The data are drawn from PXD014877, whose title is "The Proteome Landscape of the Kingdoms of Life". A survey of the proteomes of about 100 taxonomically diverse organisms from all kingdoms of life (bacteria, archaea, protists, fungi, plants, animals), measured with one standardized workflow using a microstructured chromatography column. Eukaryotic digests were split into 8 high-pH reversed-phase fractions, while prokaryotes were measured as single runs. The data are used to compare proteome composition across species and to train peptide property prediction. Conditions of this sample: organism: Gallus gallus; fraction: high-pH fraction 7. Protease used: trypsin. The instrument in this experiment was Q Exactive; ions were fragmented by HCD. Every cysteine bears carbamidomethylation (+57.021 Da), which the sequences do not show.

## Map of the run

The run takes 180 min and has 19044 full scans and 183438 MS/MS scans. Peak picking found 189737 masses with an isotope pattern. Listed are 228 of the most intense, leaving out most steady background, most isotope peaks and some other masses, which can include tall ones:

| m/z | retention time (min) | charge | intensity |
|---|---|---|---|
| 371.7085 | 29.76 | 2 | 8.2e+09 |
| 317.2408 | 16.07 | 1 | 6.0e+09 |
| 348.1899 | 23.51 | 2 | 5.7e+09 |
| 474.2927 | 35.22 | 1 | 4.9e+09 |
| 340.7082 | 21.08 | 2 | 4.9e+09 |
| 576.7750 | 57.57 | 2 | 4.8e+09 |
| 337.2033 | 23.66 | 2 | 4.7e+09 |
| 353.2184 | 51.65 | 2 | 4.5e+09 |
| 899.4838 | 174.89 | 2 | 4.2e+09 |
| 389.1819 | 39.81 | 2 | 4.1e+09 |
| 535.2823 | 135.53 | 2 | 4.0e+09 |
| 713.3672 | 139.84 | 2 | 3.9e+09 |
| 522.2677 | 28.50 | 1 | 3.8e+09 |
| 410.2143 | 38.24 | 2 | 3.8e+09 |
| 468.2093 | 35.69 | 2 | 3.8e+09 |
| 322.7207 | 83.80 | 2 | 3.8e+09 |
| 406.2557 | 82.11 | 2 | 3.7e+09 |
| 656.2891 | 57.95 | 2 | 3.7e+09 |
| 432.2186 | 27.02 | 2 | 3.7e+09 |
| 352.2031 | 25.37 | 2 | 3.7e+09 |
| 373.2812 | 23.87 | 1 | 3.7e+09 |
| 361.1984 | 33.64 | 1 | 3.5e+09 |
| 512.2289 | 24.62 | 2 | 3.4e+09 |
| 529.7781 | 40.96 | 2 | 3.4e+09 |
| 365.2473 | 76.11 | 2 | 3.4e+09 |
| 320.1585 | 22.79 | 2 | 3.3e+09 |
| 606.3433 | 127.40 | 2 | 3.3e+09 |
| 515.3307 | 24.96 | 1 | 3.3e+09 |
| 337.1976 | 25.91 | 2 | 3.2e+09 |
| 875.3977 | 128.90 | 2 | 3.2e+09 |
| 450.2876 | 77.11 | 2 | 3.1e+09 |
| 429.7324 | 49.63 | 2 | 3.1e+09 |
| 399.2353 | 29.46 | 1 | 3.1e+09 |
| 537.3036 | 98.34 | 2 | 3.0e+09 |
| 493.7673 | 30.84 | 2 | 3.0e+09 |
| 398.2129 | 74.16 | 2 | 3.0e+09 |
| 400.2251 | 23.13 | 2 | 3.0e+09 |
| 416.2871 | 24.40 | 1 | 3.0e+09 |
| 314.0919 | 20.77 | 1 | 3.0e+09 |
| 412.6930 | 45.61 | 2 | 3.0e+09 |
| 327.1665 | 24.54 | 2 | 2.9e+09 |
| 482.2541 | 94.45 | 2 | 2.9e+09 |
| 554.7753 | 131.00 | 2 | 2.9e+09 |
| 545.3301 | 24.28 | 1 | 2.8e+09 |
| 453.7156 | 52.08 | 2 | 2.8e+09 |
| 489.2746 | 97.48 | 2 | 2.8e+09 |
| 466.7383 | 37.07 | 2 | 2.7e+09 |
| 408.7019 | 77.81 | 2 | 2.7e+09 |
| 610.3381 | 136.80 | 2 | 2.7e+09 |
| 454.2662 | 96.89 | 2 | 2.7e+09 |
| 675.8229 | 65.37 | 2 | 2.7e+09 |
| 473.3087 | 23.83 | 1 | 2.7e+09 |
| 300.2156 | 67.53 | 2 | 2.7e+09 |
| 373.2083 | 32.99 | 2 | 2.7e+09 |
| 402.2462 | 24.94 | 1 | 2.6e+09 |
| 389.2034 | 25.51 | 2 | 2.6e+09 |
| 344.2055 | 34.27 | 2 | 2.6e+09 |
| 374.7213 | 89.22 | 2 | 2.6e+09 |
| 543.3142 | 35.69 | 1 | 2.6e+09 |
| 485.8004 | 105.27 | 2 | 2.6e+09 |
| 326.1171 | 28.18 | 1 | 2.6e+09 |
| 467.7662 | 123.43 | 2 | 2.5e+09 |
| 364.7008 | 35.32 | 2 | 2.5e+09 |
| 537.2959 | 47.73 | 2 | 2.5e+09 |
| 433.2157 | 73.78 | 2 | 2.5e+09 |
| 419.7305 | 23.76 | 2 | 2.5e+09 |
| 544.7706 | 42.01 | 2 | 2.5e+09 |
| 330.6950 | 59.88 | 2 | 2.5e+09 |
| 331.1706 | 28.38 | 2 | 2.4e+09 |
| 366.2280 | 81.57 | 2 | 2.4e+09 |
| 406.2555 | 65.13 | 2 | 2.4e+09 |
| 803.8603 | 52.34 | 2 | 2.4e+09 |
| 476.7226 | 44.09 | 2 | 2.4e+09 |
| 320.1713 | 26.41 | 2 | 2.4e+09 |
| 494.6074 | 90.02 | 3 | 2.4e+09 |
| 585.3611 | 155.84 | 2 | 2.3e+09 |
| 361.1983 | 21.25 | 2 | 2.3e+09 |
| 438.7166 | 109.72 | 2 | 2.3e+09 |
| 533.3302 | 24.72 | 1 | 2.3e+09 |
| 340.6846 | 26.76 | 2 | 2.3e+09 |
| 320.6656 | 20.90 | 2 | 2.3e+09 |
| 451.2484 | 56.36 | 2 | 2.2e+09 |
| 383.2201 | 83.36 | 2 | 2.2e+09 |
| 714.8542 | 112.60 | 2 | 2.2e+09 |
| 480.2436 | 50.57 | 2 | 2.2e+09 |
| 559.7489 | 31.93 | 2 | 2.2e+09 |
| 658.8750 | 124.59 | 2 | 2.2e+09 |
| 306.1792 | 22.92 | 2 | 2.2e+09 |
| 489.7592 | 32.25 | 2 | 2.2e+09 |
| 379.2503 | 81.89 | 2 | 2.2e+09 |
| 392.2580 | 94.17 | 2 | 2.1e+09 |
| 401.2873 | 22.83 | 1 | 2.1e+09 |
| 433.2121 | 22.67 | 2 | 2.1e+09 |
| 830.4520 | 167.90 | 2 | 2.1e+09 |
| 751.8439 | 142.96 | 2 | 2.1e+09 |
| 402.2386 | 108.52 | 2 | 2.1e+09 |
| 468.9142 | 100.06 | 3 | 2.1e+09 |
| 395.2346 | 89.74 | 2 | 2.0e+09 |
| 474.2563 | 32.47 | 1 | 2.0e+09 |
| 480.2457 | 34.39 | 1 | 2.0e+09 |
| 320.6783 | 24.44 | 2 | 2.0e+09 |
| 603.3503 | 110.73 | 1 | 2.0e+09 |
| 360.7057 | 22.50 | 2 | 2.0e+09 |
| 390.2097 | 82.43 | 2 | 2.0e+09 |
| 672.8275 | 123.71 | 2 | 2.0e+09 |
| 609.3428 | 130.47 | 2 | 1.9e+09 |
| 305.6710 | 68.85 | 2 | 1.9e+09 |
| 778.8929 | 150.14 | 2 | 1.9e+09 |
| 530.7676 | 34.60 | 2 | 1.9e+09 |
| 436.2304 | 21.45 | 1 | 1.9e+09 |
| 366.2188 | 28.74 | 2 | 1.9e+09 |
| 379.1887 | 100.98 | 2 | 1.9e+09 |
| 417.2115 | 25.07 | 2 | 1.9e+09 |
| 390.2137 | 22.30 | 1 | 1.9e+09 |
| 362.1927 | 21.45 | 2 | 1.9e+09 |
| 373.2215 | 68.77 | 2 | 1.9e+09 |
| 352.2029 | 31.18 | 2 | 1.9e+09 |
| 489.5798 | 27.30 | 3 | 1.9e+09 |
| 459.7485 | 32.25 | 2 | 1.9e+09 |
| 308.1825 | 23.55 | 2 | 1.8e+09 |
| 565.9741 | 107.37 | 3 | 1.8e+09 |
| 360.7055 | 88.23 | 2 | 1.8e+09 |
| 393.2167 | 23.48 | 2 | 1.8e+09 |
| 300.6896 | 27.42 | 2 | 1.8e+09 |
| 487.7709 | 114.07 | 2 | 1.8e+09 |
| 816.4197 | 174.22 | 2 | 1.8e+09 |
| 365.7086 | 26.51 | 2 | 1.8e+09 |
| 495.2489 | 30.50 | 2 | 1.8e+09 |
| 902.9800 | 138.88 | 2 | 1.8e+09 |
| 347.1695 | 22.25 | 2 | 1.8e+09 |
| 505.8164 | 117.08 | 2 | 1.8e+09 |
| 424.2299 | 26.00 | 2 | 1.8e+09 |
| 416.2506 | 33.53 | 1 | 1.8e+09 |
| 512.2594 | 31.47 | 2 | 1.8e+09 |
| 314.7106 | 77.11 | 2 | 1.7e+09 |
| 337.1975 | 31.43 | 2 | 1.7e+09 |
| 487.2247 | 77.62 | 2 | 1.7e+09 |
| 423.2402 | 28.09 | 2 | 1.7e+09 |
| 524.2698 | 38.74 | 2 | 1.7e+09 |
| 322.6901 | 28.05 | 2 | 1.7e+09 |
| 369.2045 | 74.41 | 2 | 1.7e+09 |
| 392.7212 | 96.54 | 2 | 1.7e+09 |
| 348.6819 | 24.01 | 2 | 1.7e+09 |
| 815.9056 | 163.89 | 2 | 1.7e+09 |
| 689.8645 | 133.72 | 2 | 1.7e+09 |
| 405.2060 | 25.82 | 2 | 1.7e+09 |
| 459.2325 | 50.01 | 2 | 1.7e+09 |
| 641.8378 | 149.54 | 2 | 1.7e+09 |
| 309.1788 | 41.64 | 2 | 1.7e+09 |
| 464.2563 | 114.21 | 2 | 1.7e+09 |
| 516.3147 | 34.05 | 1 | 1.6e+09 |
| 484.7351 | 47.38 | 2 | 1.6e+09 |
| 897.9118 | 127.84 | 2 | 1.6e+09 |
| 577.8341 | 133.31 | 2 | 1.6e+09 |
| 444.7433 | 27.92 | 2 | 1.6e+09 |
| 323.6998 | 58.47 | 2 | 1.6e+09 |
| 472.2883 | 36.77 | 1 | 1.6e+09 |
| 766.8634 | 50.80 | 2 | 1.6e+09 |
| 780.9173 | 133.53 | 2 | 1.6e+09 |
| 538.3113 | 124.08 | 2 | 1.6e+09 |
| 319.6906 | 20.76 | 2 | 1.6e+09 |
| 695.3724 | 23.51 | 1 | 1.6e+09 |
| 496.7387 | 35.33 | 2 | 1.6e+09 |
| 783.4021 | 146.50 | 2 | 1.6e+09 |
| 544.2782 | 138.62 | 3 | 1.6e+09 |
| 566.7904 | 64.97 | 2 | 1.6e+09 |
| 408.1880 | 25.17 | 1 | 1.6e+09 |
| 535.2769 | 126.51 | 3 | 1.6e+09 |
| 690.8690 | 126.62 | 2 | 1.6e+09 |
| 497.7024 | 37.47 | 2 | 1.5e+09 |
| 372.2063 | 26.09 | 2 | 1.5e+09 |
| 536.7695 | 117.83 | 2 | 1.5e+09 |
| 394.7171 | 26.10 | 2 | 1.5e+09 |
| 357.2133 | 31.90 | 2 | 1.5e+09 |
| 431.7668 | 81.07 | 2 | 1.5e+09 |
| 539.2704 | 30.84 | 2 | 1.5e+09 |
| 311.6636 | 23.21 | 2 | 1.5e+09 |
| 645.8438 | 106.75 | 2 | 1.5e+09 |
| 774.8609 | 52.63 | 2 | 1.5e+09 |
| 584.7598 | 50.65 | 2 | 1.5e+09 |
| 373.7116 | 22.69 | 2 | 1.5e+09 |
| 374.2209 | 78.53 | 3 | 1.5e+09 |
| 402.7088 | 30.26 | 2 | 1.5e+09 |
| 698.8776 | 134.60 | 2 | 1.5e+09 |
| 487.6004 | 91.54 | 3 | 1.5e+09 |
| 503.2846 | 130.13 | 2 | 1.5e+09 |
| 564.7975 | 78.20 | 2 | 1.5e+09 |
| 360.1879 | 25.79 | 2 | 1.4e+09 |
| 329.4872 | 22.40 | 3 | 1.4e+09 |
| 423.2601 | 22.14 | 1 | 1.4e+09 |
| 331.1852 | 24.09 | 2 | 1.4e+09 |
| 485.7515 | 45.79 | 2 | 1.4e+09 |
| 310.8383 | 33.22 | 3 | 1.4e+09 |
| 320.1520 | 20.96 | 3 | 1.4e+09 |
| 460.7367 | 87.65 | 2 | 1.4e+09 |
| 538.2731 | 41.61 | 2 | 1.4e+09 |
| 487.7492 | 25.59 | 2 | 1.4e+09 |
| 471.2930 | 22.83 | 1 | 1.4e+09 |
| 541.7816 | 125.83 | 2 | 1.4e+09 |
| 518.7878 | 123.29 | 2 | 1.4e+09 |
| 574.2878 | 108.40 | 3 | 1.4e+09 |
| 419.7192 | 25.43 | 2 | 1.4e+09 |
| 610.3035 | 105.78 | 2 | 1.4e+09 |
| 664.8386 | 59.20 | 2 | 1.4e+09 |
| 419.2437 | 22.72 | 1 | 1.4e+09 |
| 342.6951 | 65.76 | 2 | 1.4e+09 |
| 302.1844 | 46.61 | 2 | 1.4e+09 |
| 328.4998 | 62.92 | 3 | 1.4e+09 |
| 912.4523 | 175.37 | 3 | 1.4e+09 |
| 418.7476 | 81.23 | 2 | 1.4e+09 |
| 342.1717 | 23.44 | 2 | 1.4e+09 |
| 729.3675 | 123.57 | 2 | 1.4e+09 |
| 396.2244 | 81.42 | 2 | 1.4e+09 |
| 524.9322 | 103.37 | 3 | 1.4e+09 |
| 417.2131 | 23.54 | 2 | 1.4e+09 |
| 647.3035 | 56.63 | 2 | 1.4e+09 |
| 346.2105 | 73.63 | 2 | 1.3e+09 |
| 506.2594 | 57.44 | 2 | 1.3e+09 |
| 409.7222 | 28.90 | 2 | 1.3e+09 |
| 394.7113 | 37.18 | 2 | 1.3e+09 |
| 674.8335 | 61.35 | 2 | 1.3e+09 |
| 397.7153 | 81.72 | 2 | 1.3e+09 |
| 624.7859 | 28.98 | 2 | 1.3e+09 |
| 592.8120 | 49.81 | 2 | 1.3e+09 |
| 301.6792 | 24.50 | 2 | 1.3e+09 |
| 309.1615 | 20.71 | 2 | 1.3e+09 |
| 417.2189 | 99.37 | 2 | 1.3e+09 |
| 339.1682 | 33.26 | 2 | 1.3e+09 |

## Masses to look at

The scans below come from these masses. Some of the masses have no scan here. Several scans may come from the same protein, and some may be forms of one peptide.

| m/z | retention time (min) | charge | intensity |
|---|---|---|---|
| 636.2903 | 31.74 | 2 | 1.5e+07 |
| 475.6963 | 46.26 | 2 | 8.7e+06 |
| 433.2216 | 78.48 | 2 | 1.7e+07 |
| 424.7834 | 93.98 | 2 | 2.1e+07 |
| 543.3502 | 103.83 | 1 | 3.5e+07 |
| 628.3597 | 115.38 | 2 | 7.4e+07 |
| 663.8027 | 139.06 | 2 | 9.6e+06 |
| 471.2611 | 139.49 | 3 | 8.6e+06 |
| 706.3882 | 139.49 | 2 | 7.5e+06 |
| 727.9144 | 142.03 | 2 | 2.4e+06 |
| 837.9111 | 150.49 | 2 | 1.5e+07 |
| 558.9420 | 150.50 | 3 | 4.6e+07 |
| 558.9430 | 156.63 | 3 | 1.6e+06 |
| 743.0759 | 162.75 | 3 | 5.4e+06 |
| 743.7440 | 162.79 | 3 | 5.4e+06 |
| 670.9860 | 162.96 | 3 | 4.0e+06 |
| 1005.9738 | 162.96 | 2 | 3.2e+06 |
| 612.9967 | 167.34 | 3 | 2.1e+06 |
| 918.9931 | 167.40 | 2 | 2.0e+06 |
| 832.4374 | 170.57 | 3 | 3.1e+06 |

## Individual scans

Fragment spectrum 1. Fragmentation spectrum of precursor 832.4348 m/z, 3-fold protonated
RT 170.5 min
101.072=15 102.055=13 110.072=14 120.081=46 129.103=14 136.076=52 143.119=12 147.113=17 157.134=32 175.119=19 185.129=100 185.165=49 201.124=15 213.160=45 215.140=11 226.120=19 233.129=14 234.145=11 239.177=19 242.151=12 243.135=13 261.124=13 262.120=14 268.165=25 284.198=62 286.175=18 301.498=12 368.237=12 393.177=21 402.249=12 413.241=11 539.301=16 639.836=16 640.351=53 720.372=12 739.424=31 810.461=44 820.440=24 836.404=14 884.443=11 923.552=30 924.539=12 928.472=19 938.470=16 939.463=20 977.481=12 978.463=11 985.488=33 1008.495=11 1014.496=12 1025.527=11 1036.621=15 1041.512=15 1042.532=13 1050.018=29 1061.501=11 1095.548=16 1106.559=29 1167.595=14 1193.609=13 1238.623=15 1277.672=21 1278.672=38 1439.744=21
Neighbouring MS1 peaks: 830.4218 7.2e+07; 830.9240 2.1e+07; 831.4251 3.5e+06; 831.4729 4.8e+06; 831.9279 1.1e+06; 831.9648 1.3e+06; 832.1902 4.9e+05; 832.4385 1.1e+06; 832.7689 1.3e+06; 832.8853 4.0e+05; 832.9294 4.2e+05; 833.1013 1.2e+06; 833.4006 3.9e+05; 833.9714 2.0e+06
Ions assigned: 175.119 is y1 +R; 402.249 is y4 +AGV; 539.301 is y5 +H; 640.351 is y6 +T; 739.424 is y7 +V; 810.461 is y8 +A; 923.552 is y9 +L; 1036.621 is y10 +L; 1439.744 is y13 +DCQ; 720.372 is y13^2; 820.440 is y15^2 +SI; 928.472 is y17^2 +SE; 985.488 is y18^2 +N; 1050.018 is y19^2 +E; 1106.559 is y20^2 +I; 185.129 is b2 +IA; 284.198 is b3 +V; 1041.512 is y19-NH3^2; 157.134 is a2; 185.165 is internal-VI-CO; 201.124 is internal-SI; 213.160 is internal-VI; 215.140 is internal-IE-CO; 242.151 is internal-QL; 243.135 is internal-IE; 413.241 is internal-AVIE; 101.072 is imm Q; 102.055 is imm E; 110.072 is imm H
Call: IAVIENSESIDCQLLAVTHAGVR, 0.70; alternatively IAVIENSESLDCQLLAVTHAGVR, 0.30

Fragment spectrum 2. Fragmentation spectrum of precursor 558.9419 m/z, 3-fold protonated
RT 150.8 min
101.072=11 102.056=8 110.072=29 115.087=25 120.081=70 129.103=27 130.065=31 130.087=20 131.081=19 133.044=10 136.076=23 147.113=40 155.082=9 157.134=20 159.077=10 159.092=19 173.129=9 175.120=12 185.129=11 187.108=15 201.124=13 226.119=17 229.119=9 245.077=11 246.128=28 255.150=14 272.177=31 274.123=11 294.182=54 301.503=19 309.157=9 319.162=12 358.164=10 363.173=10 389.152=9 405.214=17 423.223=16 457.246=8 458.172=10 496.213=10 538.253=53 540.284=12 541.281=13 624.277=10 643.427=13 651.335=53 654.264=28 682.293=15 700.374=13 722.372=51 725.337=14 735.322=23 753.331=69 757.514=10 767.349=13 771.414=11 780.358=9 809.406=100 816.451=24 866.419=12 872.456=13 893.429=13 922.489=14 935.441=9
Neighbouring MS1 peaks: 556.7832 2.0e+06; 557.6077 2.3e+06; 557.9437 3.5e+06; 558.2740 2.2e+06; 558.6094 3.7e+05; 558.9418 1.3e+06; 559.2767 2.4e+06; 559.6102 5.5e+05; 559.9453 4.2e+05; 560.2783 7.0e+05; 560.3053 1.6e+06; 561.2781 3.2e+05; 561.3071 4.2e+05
Ions assigned: 147.113 is y1 +K; 294.182 is y2 +F; 423.223 is y3 +E; 538.253 is y4 +D; 651.335 is y5 +I; 722.372 is y6 +A; 809.406 is y7 +S; 922.489 is y8 +L; 496.213 is b5; 682.293 is b6 +W; 753.331 is b7 +A; 866.419 is b8 +L; 129.103 is y1-H2O; 130.087 is y1-NH3; 405.214 is y3-H2O; 735.322 is b7-H2O; 935.441 is b9-H2O; 187.108 is a2; 725.337 is a7; 131.081 is internal-SA-CO; 157.134 is internal-AL-CO; 159.077 is internal-SA; 173.129 is internal-LS-CO; 185.129 is internal-AL; 201.124 is internal-LS; 229.119 is internal-ID; 245.077 is internal-DE; 358.164 is internal-IDE; 102.056 is imm E; 110.072 is imm H; 120.081 is imm F; 159.092 is imm W
Call: VDGHSWALSAIDEFK, 0.99

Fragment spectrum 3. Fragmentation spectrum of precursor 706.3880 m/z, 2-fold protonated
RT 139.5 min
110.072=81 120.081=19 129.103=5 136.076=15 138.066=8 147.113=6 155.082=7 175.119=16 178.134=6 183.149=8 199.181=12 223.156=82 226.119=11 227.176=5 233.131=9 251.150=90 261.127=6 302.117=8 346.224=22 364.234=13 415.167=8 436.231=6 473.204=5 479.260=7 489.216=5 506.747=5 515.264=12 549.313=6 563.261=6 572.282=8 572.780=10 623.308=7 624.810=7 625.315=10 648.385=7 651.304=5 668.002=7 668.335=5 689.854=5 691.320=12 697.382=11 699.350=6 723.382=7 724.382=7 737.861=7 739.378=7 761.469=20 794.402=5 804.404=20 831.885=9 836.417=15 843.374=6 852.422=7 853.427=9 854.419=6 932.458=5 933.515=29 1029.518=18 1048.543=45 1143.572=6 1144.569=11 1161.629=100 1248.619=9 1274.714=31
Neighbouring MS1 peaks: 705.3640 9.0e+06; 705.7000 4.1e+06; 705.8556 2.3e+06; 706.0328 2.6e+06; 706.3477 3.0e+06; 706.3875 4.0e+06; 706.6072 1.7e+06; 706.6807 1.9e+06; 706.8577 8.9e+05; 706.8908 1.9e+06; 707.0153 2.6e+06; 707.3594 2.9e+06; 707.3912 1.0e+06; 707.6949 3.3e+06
Ions assigned: 175.119 is y1 +R; 436.231 is y3 +FN; 549.313 is y4 +L; 648.385 is y5 +V; 761.469 is y6 +I; 933.515 is y8 +GD; 1048.543 is y9 +D; 1161.629 is y10 +I; 1274.714 is y11 +L; 251.150 is b2 +HL; 364.234 is b3 +I; 479.260 is b4 +D; 651.304 is b6 +GD; 346.224 is b3-H2O; 223.156 is a2; 697.382 is parent-H2O^2; 199.181 is internal-LI-CO; 227.176 is internal-LI; 110.072 is imm H; 120.081 is imm F
Call: HLIDGDIVLFNR, 0.99

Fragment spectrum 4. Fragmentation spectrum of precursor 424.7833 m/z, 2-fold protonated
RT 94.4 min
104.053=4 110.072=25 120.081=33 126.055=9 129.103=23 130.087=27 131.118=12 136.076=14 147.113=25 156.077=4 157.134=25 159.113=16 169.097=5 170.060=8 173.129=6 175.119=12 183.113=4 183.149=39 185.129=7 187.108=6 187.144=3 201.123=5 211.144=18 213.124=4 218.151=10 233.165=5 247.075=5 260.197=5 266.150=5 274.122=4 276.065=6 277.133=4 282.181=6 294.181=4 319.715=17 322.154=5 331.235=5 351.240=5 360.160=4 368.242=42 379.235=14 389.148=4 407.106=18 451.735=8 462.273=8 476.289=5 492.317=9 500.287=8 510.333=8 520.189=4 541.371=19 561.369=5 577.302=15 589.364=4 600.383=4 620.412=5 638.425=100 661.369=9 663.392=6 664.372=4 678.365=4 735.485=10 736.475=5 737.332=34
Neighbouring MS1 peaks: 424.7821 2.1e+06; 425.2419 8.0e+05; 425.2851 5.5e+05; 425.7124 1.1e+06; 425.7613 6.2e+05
Ions assigned: 147.113 is y1 +K; 260.197 is y2 +L; 541.371 is y5 +PAI; 638.425 is y6 +P; 319.715 is y6^2; 368.242 is y7^2 +P; 211.144 is b2 +LP; 476.289 is b5 +PPA; 129.103 is y1-H2O; 130.087 is y1-NH3; 183.149 is a2; 266.150 is internal-PPA; 282.181 is internal-PAI; 379.235 is internal-PPAI; 492.317 is internal-PPAIL
Call: LPPPAILK, 0.95

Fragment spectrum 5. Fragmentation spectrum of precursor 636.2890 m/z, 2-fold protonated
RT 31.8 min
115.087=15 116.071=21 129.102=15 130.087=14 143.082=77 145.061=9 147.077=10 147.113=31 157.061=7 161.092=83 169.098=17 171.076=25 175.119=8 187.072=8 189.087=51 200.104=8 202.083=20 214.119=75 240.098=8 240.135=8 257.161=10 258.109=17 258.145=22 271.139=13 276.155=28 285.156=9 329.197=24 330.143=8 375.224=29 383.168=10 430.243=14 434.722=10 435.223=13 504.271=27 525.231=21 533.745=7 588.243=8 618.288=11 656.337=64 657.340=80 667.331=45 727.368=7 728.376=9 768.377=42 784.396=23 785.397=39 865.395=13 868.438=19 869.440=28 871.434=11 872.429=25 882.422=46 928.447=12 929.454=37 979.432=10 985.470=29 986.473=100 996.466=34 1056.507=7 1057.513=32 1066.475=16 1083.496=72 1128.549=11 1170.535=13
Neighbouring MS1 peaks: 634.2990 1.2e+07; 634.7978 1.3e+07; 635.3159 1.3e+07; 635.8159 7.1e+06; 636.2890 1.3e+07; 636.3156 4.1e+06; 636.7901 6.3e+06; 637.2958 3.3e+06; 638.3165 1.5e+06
Ions assigned: 147.113 is y1 +K; 276.155 is y2 +E; 375.224 is y3 +V; 504.271 is y4 +E; 667.331 is y5 +Y; 768.377 is y6 +T; 882.422 is y7 +N; 996.466 is y8 +N; 1083.496 is y9 +S; 1170.535 is y10 +S; 189.087 is b2 +TS; 129.102 is y1-H2O; 130.087 is y1-NH3; 258.145 is y2-H2O; 865.395 is y7-NH3; 979.432 is y8-NH3; 1066.475 is y9-NH3; 171.076 is b2-H2O; 258.109 is b3-H2O; 161.092 is a2; 330.143 is internal-NNT
Call: TSSNNTYEVEK, 0.99

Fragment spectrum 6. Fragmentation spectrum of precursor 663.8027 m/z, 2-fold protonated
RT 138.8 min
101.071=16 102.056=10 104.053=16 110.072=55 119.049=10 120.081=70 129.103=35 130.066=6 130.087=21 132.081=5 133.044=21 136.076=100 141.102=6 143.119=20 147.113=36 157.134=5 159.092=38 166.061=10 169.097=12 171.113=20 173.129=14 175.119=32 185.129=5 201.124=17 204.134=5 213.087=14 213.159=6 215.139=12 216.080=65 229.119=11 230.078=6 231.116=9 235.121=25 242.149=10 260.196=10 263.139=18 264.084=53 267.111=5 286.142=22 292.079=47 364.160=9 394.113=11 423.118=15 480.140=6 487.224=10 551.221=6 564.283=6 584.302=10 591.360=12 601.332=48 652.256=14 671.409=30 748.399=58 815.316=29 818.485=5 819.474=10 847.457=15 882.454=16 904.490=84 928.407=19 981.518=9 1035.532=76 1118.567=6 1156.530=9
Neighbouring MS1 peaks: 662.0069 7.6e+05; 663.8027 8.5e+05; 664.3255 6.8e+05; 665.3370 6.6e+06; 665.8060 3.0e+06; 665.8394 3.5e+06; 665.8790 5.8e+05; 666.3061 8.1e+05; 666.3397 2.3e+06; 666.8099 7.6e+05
Ions assigned: 175.119 is y1 +R; 601.332 is y5; 748.399 is y6 +F; 904.490 is y8 +GV; 1035.532 is y9 +M; 292.079 is b2 +CM; 423.118 is b3 +M; 480.140 is b4 +G; 584.302 is y5-NH3; 133.044 is a1; 264.084 is a2; 102.056 is imm E; 104.053 is imm M; 120.081 is imm F
Call: CMMGVFPEISR, 0.99

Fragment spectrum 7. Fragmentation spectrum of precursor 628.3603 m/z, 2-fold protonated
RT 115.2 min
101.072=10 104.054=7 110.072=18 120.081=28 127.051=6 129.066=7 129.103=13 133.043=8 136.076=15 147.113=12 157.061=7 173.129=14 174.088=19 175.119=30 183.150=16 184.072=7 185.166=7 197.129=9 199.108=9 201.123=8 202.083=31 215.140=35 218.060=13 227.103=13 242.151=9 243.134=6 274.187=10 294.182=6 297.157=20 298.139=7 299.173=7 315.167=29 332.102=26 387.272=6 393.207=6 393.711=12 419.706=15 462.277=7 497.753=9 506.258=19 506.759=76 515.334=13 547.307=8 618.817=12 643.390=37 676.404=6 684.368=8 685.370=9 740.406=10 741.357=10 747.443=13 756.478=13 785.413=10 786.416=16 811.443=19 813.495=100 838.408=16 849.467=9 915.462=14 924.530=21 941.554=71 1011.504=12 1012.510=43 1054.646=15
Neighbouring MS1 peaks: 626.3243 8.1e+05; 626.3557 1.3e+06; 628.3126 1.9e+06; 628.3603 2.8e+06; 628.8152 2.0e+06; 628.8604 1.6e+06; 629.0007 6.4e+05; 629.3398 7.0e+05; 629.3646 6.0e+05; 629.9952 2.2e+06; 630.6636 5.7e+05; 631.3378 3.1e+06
Ions assigned: 175.119 is y1 +R; 274.187 is y2 +V; 387.272 is y3 +L; 515.334 is y4 +Q; 643.390 is y5 +Q; 756.478 is y6 +I; 813.495 is y7 +G; 941.554 is y8 +Q; 1054.646 is y9 +L; 202.083 is b2 +NS; 315.167 is b3 +L; 924.530 is y8-NH3; 184.072 is b2-H2O; 297.157 is b3-H2O; 298.139 is b3-NH3; 174.088 is a2; 299.173 is internal-LQG; 101.072 is imm Q
Call: NSLQGIQQLVR, 0.99

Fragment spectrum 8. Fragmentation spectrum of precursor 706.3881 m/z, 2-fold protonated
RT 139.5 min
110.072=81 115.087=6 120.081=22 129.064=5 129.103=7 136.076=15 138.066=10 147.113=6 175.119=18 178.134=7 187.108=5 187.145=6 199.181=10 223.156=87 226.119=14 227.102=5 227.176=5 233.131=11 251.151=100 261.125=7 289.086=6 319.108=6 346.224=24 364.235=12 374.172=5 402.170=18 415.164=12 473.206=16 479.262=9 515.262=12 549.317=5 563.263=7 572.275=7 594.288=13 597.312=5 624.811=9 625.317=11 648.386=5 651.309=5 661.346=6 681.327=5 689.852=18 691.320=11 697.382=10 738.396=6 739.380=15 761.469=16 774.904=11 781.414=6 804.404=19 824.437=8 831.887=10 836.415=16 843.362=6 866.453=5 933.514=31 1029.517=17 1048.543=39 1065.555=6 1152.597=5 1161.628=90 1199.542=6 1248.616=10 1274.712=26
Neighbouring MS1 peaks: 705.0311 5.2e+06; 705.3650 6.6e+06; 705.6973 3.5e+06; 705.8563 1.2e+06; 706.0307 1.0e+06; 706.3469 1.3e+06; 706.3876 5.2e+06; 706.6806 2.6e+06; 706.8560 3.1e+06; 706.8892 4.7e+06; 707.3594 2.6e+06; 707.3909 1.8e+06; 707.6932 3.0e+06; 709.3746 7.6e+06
The same precursor as scan 3 and at about the same time. Shared peaks include that scan's y1, y4, y5, y6, y8, y9, y10 and y11.
Ions assigned: 175.119 is y1 +R; 549.317 is y4 +LFN; 648.386 is y5 +V; 761.469 is y6 +I; 933.514 is y8 +GD; 1048.543 is y9 +D; 1161.628 is y10 +I; 1274.712 is y11 +L; 251.151 is b2 +HL; 364.235 is b3 +I; 479.262 is b4 +D; 651.309 is b6 +GD; 346.224 is b3-H2O; 223.156 is a2; 697.382 is parent-H2O^2; 199.181 is internal-LI-CO; 227.176 is internal-LI; 110.072 is imm H; 120.081 is imm F
Call: HLIDGDIVLFNR, 0.99

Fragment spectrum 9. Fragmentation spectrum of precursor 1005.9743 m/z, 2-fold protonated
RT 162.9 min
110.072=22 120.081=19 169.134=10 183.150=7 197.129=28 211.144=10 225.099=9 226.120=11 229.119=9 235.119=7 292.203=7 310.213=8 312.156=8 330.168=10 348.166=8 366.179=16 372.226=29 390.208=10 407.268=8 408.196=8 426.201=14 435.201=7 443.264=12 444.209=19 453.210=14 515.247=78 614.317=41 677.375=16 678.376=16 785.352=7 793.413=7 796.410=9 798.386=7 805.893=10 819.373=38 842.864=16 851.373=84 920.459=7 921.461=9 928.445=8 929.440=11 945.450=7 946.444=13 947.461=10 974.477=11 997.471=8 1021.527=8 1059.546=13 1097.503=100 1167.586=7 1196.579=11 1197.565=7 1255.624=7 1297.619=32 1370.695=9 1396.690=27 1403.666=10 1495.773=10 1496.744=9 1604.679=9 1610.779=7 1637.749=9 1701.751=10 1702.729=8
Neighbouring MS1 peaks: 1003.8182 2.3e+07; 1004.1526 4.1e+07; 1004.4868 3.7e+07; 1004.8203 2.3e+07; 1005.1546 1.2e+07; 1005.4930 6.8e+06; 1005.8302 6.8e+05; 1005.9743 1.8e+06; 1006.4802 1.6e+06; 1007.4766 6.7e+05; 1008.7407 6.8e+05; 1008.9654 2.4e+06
Ions assigned: no assignments
Call: no peptide assigned

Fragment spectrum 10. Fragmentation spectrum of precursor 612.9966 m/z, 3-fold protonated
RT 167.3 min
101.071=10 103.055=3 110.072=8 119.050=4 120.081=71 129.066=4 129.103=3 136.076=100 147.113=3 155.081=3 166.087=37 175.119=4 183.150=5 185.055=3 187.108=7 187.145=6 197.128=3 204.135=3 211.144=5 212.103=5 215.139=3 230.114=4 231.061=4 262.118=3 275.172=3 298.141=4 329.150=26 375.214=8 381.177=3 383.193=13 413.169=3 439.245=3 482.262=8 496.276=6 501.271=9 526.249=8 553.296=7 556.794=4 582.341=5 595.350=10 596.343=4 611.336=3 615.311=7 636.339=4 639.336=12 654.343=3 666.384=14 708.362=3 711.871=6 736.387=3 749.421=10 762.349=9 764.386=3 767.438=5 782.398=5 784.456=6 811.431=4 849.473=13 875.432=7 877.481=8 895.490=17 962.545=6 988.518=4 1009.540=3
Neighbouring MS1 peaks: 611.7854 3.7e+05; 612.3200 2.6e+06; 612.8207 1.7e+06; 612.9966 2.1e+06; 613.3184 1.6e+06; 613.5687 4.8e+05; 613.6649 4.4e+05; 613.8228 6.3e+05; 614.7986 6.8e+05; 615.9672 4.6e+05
Ions assigned: 147.113 is y1 +K; 204.135 is y2 +G; 275.172 is y3 +A; 501.271 is y5 +PE; 615.311 is y6 +N; 762.349 is y7 +M(ox); 875.432 is y8 +L; 988.518 is y9 +L; 211.144 is b2 +IP; 526.249 is b5 +AED; 639.336 is b6 +I; 736.387 is b7 +P; 849.473 is b8 +L; 129.103 is y1-H2O; 187.108 is y2-NH3; 811.431 is y8-CH4SO; 183.150 is a2
Call: IPAEDIPLLLM(ox)NPEAGK, 0.99

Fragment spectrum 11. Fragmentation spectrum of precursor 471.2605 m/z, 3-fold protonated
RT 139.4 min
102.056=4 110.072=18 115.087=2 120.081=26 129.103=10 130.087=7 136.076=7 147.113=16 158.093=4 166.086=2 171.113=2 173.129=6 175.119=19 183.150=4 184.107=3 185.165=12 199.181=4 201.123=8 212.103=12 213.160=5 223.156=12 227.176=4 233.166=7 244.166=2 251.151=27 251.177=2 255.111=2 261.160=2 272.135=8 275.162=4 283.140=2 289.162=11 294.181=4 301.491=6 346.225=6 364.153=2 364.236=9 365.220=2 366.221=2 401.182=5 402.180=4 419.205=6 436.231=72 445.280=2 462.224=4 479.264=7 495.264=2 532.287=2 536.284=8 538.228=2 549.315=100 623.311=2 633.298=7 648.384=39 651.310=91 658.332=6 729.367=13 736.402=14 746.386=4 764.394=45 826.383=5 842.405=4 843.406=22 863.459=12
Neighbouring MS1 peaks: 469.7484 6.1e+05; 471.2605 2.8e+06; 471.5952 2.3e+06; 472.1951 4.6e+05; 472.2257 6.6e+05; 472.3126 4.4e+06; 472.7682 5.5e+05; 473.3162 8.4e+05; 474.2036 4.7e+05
Same neutral mass as scan 3, at another charge and at about the same time. Shared peaks include that scan's b2, b3, b4, b6, y1, y3, y4 and y5.
Ions assigned: 175.119 is y1 +R; 289.162 is y2 +N; 436.231 is y3 +F; 549.315 is y4 +L; 275.162 is y4^2; 648.384 is y5 +V; 251.151 is b2 +HL; 364.236 is b3 +I; 479.264 is b4 +D; 536.284 is b5 +G; 651.310 is b6 +D; 764.394 is b7 +I; 863.459 is b8 +V; 158.093 is y1-NH3; 272.135 is y2-NH3; 419.205 is y3-NH3; 532.287 is y4-NH3; 346.225 is b3-H2O; 633.298 is b6-H2O; 746.386 is b7-H2O; 223.156 is a2; 736.402 is a7; 185.165 is internal-IV-CO; 199.181 is internal-LI-CO; 213.160 is internal-IV; 227.176 is internal-LI; 233.166 is internal-LF-CO; 261.160 is internal-LF; 110.072 is imm H; 120.081 is imm F
Call: HLIDGDIVLFNR, 0.99

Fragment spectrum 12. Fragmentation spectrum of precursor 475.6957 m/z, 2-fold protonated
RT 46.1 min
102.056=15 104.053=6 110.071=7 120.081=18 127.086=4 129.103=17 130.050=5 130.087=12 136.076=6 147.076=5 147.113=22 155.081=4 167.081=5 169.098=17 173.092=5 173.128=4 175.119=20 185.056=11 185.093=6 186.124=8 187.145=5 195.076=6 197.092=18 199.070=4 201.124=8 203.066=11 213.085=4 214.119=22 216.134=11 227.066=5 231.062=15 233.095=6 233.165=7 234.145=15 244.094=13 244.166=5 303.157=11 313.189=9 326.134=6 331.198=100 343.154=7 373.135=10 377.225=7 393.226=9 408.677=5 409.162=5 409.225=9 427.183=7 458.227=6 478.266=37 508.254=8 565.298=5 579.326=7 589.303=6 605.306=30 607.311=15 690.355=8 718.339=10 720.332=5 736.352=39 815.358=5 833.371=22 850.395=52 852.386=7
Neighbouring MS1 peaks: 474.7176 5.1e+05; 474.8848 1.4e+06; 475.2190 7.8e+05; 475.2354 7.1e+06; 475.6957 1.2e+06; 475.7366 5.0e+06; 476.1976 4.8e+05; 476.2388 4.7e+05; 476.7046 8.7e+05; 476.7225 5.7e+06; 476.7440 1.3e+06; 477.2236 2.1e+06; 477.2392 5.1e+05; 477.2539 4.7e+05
Ions assigned: 175.119 is y1 +R; 393.226 is y3 +FA; 508.254 is y4 +D; 605.306 is y5 +P; 303.157 is y5^2; 720.332 is y6 +D; 231.062 is b2 +DD; 203.066 is a2; 120.081 is imm F
Call: DDDPDFAR, 0.98

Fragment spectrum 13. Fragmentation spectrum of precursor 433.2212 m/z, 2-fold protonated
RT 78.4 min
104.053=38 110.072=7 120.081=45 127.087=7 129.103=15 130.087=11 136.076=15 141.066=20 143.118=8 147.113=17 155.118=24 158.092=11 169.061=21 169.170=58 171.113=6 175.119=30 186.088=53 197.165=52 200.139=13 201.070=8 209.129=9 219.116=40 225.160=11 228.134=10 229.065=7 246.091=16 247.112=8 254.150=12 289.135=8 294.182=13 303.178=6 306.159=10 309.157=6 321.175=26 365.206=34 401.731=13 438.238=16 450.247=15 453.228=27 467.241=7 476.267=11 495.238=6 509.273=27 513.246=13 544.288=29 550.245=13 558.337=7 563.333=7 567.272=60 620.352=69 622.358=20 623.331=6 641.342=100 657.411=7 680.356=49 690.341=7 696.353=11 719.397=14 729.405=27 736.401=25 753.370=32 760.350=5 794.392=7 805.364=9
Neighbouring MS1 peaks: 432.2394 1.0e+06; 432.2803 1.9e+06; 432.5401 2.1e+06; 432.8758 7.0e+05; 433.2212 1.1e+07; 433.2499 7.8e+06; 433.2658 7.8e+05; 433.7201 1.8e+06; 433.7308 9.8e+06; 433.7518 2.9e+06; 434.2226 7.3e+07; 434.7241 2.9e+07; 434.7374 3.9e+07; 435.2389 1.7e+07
Ions assigned: 175.119 is y1 +R; 306.159 is y2 +M; 453.228 is y3 +F; 567.272 is y4 +N; 680.356 is y5 +I; 794.392 is y6 +N; 186.088 is b2 +AN; 289.135 is y2-NH3; 550.245 is y4-NH3; 169.061 is b2-NH3; 158.092 is a2; 104.053 is imm M; 120.081 is imm F
Call: ANINFMR, 0.99

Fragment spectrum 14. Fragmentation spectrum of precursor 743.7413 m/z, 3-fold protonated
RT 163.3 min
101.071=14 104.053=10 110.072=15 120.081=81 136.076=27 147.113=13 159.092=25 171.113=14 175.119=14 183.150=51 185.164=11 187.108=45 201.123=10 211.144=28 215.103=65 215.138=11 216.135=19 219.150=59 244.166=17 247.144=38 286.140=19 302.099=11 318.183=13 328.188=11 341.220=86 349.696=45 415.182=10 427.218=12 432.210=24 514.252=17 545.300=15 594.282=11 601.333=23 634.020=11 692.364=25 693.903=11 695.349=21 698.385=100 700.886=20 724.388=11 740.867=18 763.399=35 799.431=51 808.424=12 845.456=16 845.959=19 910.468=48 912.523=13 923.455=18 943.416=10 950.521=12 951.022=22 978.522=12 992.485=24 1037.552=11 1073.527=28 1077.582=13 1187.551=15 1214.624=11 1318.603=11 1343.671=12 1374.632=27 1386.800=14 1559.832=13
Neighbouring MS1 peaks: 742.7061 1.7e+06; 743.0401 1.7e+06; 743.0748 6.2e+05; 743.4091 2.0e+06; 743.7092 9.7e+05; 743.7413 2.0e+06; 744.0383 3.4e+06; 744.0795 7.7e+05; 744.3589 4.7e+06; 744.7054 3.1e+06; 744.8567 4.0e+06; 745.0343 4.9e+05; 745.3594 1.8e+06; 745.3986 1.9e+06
Ions assigned: 147.113 is y1 +K; 244.166 is y2 +P; 341.220 is y3 +P; 171.113 is y3^2; 978.522 is y8; 1077.582 is y9 +V; 1386.800 is y12 +PIV; 693.903 is y12^2; 845.456 is y15^2 +TDS; 950.521 is y17^2 +PI; 634.020 is y17^3; 215.103 is b2 +DV; 328.188 is b3 +I; 187.108 is a2; 427.218 is internal-PITD; 514.252 is internal-PITDS; 101.071 is imm Q; 104.053 is imm M; 110.072 is imm H; 845.959 is y15^2 iso1; 951.022 is y17^2 iso1
Call: DVIPITDSPIVVQQHMLPPK picked at isotope +2, 0.90

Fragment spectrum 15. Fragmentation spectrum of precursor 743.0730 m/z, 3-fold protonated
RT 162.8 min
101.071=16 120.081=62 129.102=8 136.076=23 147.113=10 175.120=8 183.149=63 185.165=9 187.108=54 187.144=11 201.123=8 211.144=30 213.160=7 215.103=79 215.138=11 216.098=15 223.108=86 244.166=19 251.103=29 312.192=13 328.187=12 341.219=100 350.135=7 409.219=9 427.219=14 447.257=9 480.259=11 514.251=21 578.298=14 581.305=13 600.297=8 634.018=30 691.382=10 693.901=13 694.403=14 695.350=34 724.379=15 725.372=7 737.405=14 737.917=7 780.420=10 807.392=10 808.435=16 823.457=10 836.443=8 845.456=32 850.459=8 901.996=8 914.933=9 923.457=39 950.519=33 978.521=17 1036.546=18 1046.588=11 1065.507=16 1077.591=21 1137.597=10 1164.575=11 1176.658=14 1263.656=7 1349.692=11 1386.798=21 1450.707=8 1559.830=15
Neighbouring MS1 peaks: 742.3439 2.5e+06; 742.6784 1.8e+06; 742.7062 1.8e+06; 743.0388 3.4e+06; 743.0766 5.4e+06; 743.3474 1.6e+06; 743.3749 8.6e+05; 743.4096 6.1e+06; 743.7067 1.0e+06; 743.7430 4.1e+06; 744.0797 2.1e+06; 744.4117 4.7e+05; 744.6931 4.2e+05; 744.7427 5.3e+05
Ions assigned: 147.113 is y1 +K; 244.166 is y2 +P; 341.219 is y3 +P; 850.459 is y7; 978.521 is y8 +Q; 1077.591 is y9 +V; 1176.658 is y10 +V; 1386.798 is y12 +PI; 693.901 is y12^2; 845.456 is y15^2 +TDS; 901.996 is y16^2 +I; 950.519 is y17^2 +P; 634.018 is y17^3; 215.103 is b2 +DV; 328.187 is b3 +I; 129.102 is y1-H2O; 836.443 is y15-H2O^2; 187.108 is a2; 312.192 is internal-PIT; 427.219 is internal-PITD; 514.251 is internal-PITDS; 101.071 is imm Q; 694.403 is y12^2 iso1
Call: DVIPITDSPIVVQQHMLPPK, 0.90
Apparently also in the isolation window: LTQEQLDNFTLDINTAYAR (3+, m/z 742.70): 175.120 is y1; 215.138 is b2; 409.219 is y3; 480.259 is y4; 581.305 is y5; 600.297 is b5; 695.350 is y6; 808.435 is y7; 923.457 is y8; 1036.546 is y9; 1137.597 is y10

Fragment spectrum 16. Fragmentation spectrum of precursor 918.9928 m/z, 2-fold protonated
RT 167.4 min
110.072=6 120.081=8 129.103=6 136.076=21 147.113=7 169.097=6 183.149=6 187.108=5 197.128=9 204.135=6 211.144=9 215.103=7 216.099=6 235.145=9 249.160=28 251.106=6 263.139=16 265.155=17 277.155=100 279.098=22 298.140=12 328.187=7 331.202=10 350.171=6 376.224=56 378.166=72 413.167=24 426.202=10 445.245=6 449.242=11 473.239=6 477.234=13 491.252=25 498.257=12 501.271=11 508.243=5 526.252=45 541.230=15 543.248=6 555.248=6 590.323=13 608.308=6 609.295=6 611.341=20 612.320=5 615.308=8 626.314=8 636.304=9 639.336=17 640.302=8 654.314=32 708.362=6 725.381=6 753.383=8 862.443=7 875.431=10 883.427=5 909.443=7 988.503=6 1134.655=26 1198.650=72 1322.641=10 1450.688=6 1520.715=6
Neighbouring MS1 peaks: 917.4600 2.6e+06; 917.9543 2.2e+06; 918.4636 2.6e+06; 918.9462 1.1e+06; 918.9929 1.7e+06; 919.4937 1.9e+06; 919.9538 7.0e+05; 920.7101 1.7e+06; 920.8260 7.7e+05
The same neutral mass as scan 10, at another charge and at about the same time. The peaks in common include that scan's b5, b6, y1, y2, y5, y6, y8 and y9.
Ions assigned: 147.113 is y1 +K; 204.135 is y2 +G; 501.271 is y5 +PEA; 615.308 is y6 +N; 875.431 is y8 +LM(ox); 988.503 is y9 +L; 1198.650 is y11 +PL; 862.443 is y16^2; 211.144 is b2 +IP; 526.252 is b5 +AED; 639.336 is b6 +I; 129.103 is y1-H2O; 187.108 is y2-NH3; 1134.655 is y11-CH4SO; 508.243 is b5-H2O; 183.149 is a2; 498.257 is a5; 611.341 is a6; 298.140 is internal-PAE; 413.167 is internal-PAED
Call: IPAEDIPLLLM(ox)NPEAGK, 0.99

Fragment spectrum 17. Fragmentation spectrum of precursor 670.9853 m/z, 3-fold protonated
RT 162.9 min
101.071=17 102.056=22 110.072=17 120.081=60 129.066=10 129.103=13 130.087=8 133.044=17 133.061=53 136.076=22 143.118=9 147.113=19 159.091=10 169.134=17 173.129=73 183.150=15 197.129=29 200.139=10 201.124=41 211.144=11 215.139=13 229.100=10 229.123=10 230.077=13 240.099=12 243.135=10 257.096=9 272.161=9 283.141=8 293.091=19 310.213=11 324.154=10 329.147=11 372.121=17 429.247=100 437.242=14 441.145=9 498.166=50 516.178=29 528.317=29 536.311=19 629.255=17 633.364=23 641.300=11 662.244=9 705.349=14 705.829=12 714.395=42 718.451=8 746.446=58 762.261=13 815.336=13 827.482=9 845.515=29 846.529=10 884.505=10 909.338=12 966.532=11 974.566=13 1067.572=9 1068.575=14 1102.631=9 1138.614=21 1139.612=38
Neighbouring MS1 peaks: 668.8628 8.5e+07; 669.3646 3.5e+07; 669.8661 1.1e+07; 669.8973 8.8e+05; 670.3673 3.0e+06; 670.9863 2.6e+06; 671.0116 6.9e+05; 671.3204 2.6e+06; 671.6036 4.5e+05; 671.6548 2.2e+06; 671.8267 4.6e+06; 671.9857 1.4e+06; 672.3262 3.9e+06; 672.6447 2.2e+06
Ions assigned: 133.061 is y1 +N; 293.091 is y2 +C; 762.261 is y6; 909.338 is y7 +F; 197.129 is b2 +VP; 310.213 is b3 +L; 633.364 is b6 +PPE; 746.446 is b7 +L; 845.515 is b8 +V; 974.566 is b9 +E; 169.134 is a2; 718.451 is a7; 324.154 is internal-PPE; 437.242 is internal-LPPE; 536.311 is internal-PPELV; 101.071 is imm Q; 102.056 is imm E; 110.072 is imm H; 120.081 is imm F; 133.044 is imm C(cam)
Call: VPLPPELVEQFGHM(ox)QCN, 0.99

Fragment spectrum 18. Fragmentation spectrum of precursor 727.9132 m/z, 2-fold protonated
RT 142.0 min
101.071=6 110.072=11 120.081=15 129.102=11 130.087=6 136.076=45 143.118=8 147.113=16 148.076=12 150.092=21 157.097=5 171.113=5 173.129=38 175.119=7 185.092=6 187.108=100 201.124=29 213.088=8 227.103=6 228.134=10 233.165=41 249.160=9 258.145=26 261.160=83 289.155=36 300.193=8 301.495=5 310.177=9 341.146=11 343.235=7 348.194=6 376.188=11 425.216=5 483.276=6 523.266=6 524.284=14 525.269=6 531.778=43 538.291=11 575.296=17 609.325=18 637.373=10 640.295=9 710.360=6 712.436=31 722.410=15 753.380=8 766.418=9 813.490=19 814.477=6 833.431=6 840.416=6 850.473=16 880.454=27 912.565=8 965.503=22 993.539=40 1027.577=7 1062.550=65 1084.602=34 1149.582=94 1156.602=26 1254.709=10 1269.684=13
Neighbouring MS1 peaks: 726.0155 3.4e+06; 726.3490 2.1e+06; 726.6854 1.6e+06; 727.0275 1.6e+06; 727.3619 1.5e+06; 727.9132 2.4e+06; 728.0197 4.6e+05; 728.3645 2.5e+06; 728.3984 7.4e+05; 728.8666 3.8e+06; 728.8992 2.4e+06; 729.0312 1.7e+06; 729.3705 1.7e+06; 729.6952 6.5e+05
Ions assigned: 147.113 is y1 +K; 712.436 is y7; 813.490 is y8 +T; 1027.577 is y10 +DV; 1084.602 is y11 +G; 1254.709 is y13 +GI; 201.124 is b2 +SI; 258.145 is b3 +G; 129.102 is y1-H2O; 130.087 is y1-NH3; 525.269 is b6-H2O; 173.129 is a2; 101.071 is imm Q
Call: SIGIGDVTPGQGLLK, 0.99

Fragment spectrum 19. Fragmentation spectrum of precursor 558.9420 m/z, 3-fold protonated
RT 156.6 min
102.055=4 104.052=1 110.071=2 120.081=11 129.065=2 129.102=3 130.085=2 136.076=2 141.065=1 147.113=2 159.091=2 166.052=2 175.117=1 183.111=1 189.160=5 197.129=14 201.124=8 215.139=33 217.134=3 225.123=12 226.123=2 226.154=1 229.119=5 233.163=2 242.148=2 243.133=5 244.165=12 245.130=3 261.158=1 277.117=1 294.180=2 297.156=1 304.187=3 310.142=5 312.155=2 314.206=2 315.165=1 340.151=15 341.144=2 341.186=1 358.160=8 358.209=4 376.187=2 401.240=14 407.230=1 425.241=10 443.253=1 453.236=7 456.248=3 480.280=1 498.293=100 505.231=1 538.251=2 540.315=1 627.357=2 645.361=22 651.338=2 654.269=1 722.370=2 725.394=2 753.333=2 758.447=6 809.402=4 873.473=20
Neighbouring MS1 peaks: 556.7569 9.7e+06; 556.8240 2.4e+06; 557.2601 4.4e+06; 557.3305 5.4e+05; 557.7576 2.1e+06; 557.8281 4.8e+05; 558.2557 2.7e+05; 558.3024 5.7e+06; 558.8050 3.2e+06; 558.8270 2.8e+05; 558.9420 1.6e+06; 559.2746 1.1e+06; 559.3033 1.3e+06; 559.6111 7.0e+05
Same precursor as scan 2, but 6 min later. The peaks in common include that scan's b7, y1, y2, y4, y5, y6 and y7.
Ions assigned: 147.113 is y1 +K; 294.180 is y2 +F; 538.251 is y4 +DE; 651.338 is y5 +I; 722.370 is y6 +A; 809.402 is y7 +S; 753.333 is b7; 129.102 is y1-H2O; 130.085 is y1-NH3; 453.236 is y8-NH3^2; 102.055 is imm E; 110.071 is imm H; 120.081 is imm F; 159.091 is imm W
Call: VDGHSWALSAIDEFK, 0.90

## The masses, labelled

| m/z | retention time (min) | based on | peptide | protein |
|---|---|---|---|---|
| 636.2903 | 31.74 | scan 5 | TSSNNTYEVEK | POLR3A |
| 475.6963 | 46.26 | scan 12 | DDDPDFAR | POLR3A |
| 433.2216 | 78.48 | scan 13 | ANINFMR | POLR3A |
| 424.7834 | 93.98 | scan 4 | LPPPAILK | POLR3A (or a close relative) |
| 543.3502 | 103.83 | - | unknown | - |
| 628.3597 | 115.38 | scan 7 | NSLQGIQQLVR | NUP155 |
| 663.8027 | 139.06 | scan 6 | CMMGVFPEISR | NUP155 |
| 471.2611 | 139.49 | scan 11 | HLIDGDIVLFNR | POLR3A |
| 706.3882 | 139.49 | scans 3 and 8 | HLIDGDIVLFNR | POLR3A |
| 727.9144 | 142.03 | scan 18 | SIGIGDVTPGQGLLK | POLR3A |
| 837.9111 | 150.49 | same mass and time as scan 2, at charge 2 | VDGHSWALSAIDEFK | NUP155 |
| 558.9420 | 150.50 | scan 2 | VDGHSWALSAIDEFK | NUP155 |
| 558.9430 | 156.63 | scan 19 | VDGHSWALSAIDEFK | NUP155 |
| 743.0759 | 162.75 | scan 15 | DVIPITDSPIVVQQHMLPPK | NUP155 |
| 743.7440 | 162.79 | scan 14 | DVIPITDSPIVVQQHMLPPK picked at isotope +2 | NUP155 |
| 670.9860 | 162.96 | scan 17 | VPLPPELVEQFGHM(ox)QCN | NUP155 |
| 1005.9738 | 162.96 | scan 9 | unknown | - |
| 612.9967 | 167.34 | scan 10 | IPAEDIPLLLM(ox)NPEAGK | POLR3A |
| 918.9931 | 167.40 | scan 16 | IPAEDIPLLLM(ox)NPEAGK | POLR3A |
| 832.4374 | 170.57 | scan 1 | IAVIENSESIDCQLLAVTHAGVR (I or L uncertain) | NUP155 |

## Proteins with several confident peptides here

- Scans 1, 2, 6, 7, 14, 15, 17 and 19: 6 peptides of Nuclear pore complex protein Nup155 (NUP155, F1NPS0). These scans cover residues 80-107, 338-360, 447-461, 472-491 and 775-785 of its 1388 residues.
- Scans 3, 4, 5, 8, 10, 11, 12, 13, 16 and 18: 7 peptides of DNA-directed RNA polymerase III subunit RPC1 (POLR3A, Q5ZL98). These scans cover residues 230-246, 399-405, 453-464, 583-590, 697-711, 1092-1099 and 1246-1256 of its 1390 residues. 1 of the peptides could also come from a close relative.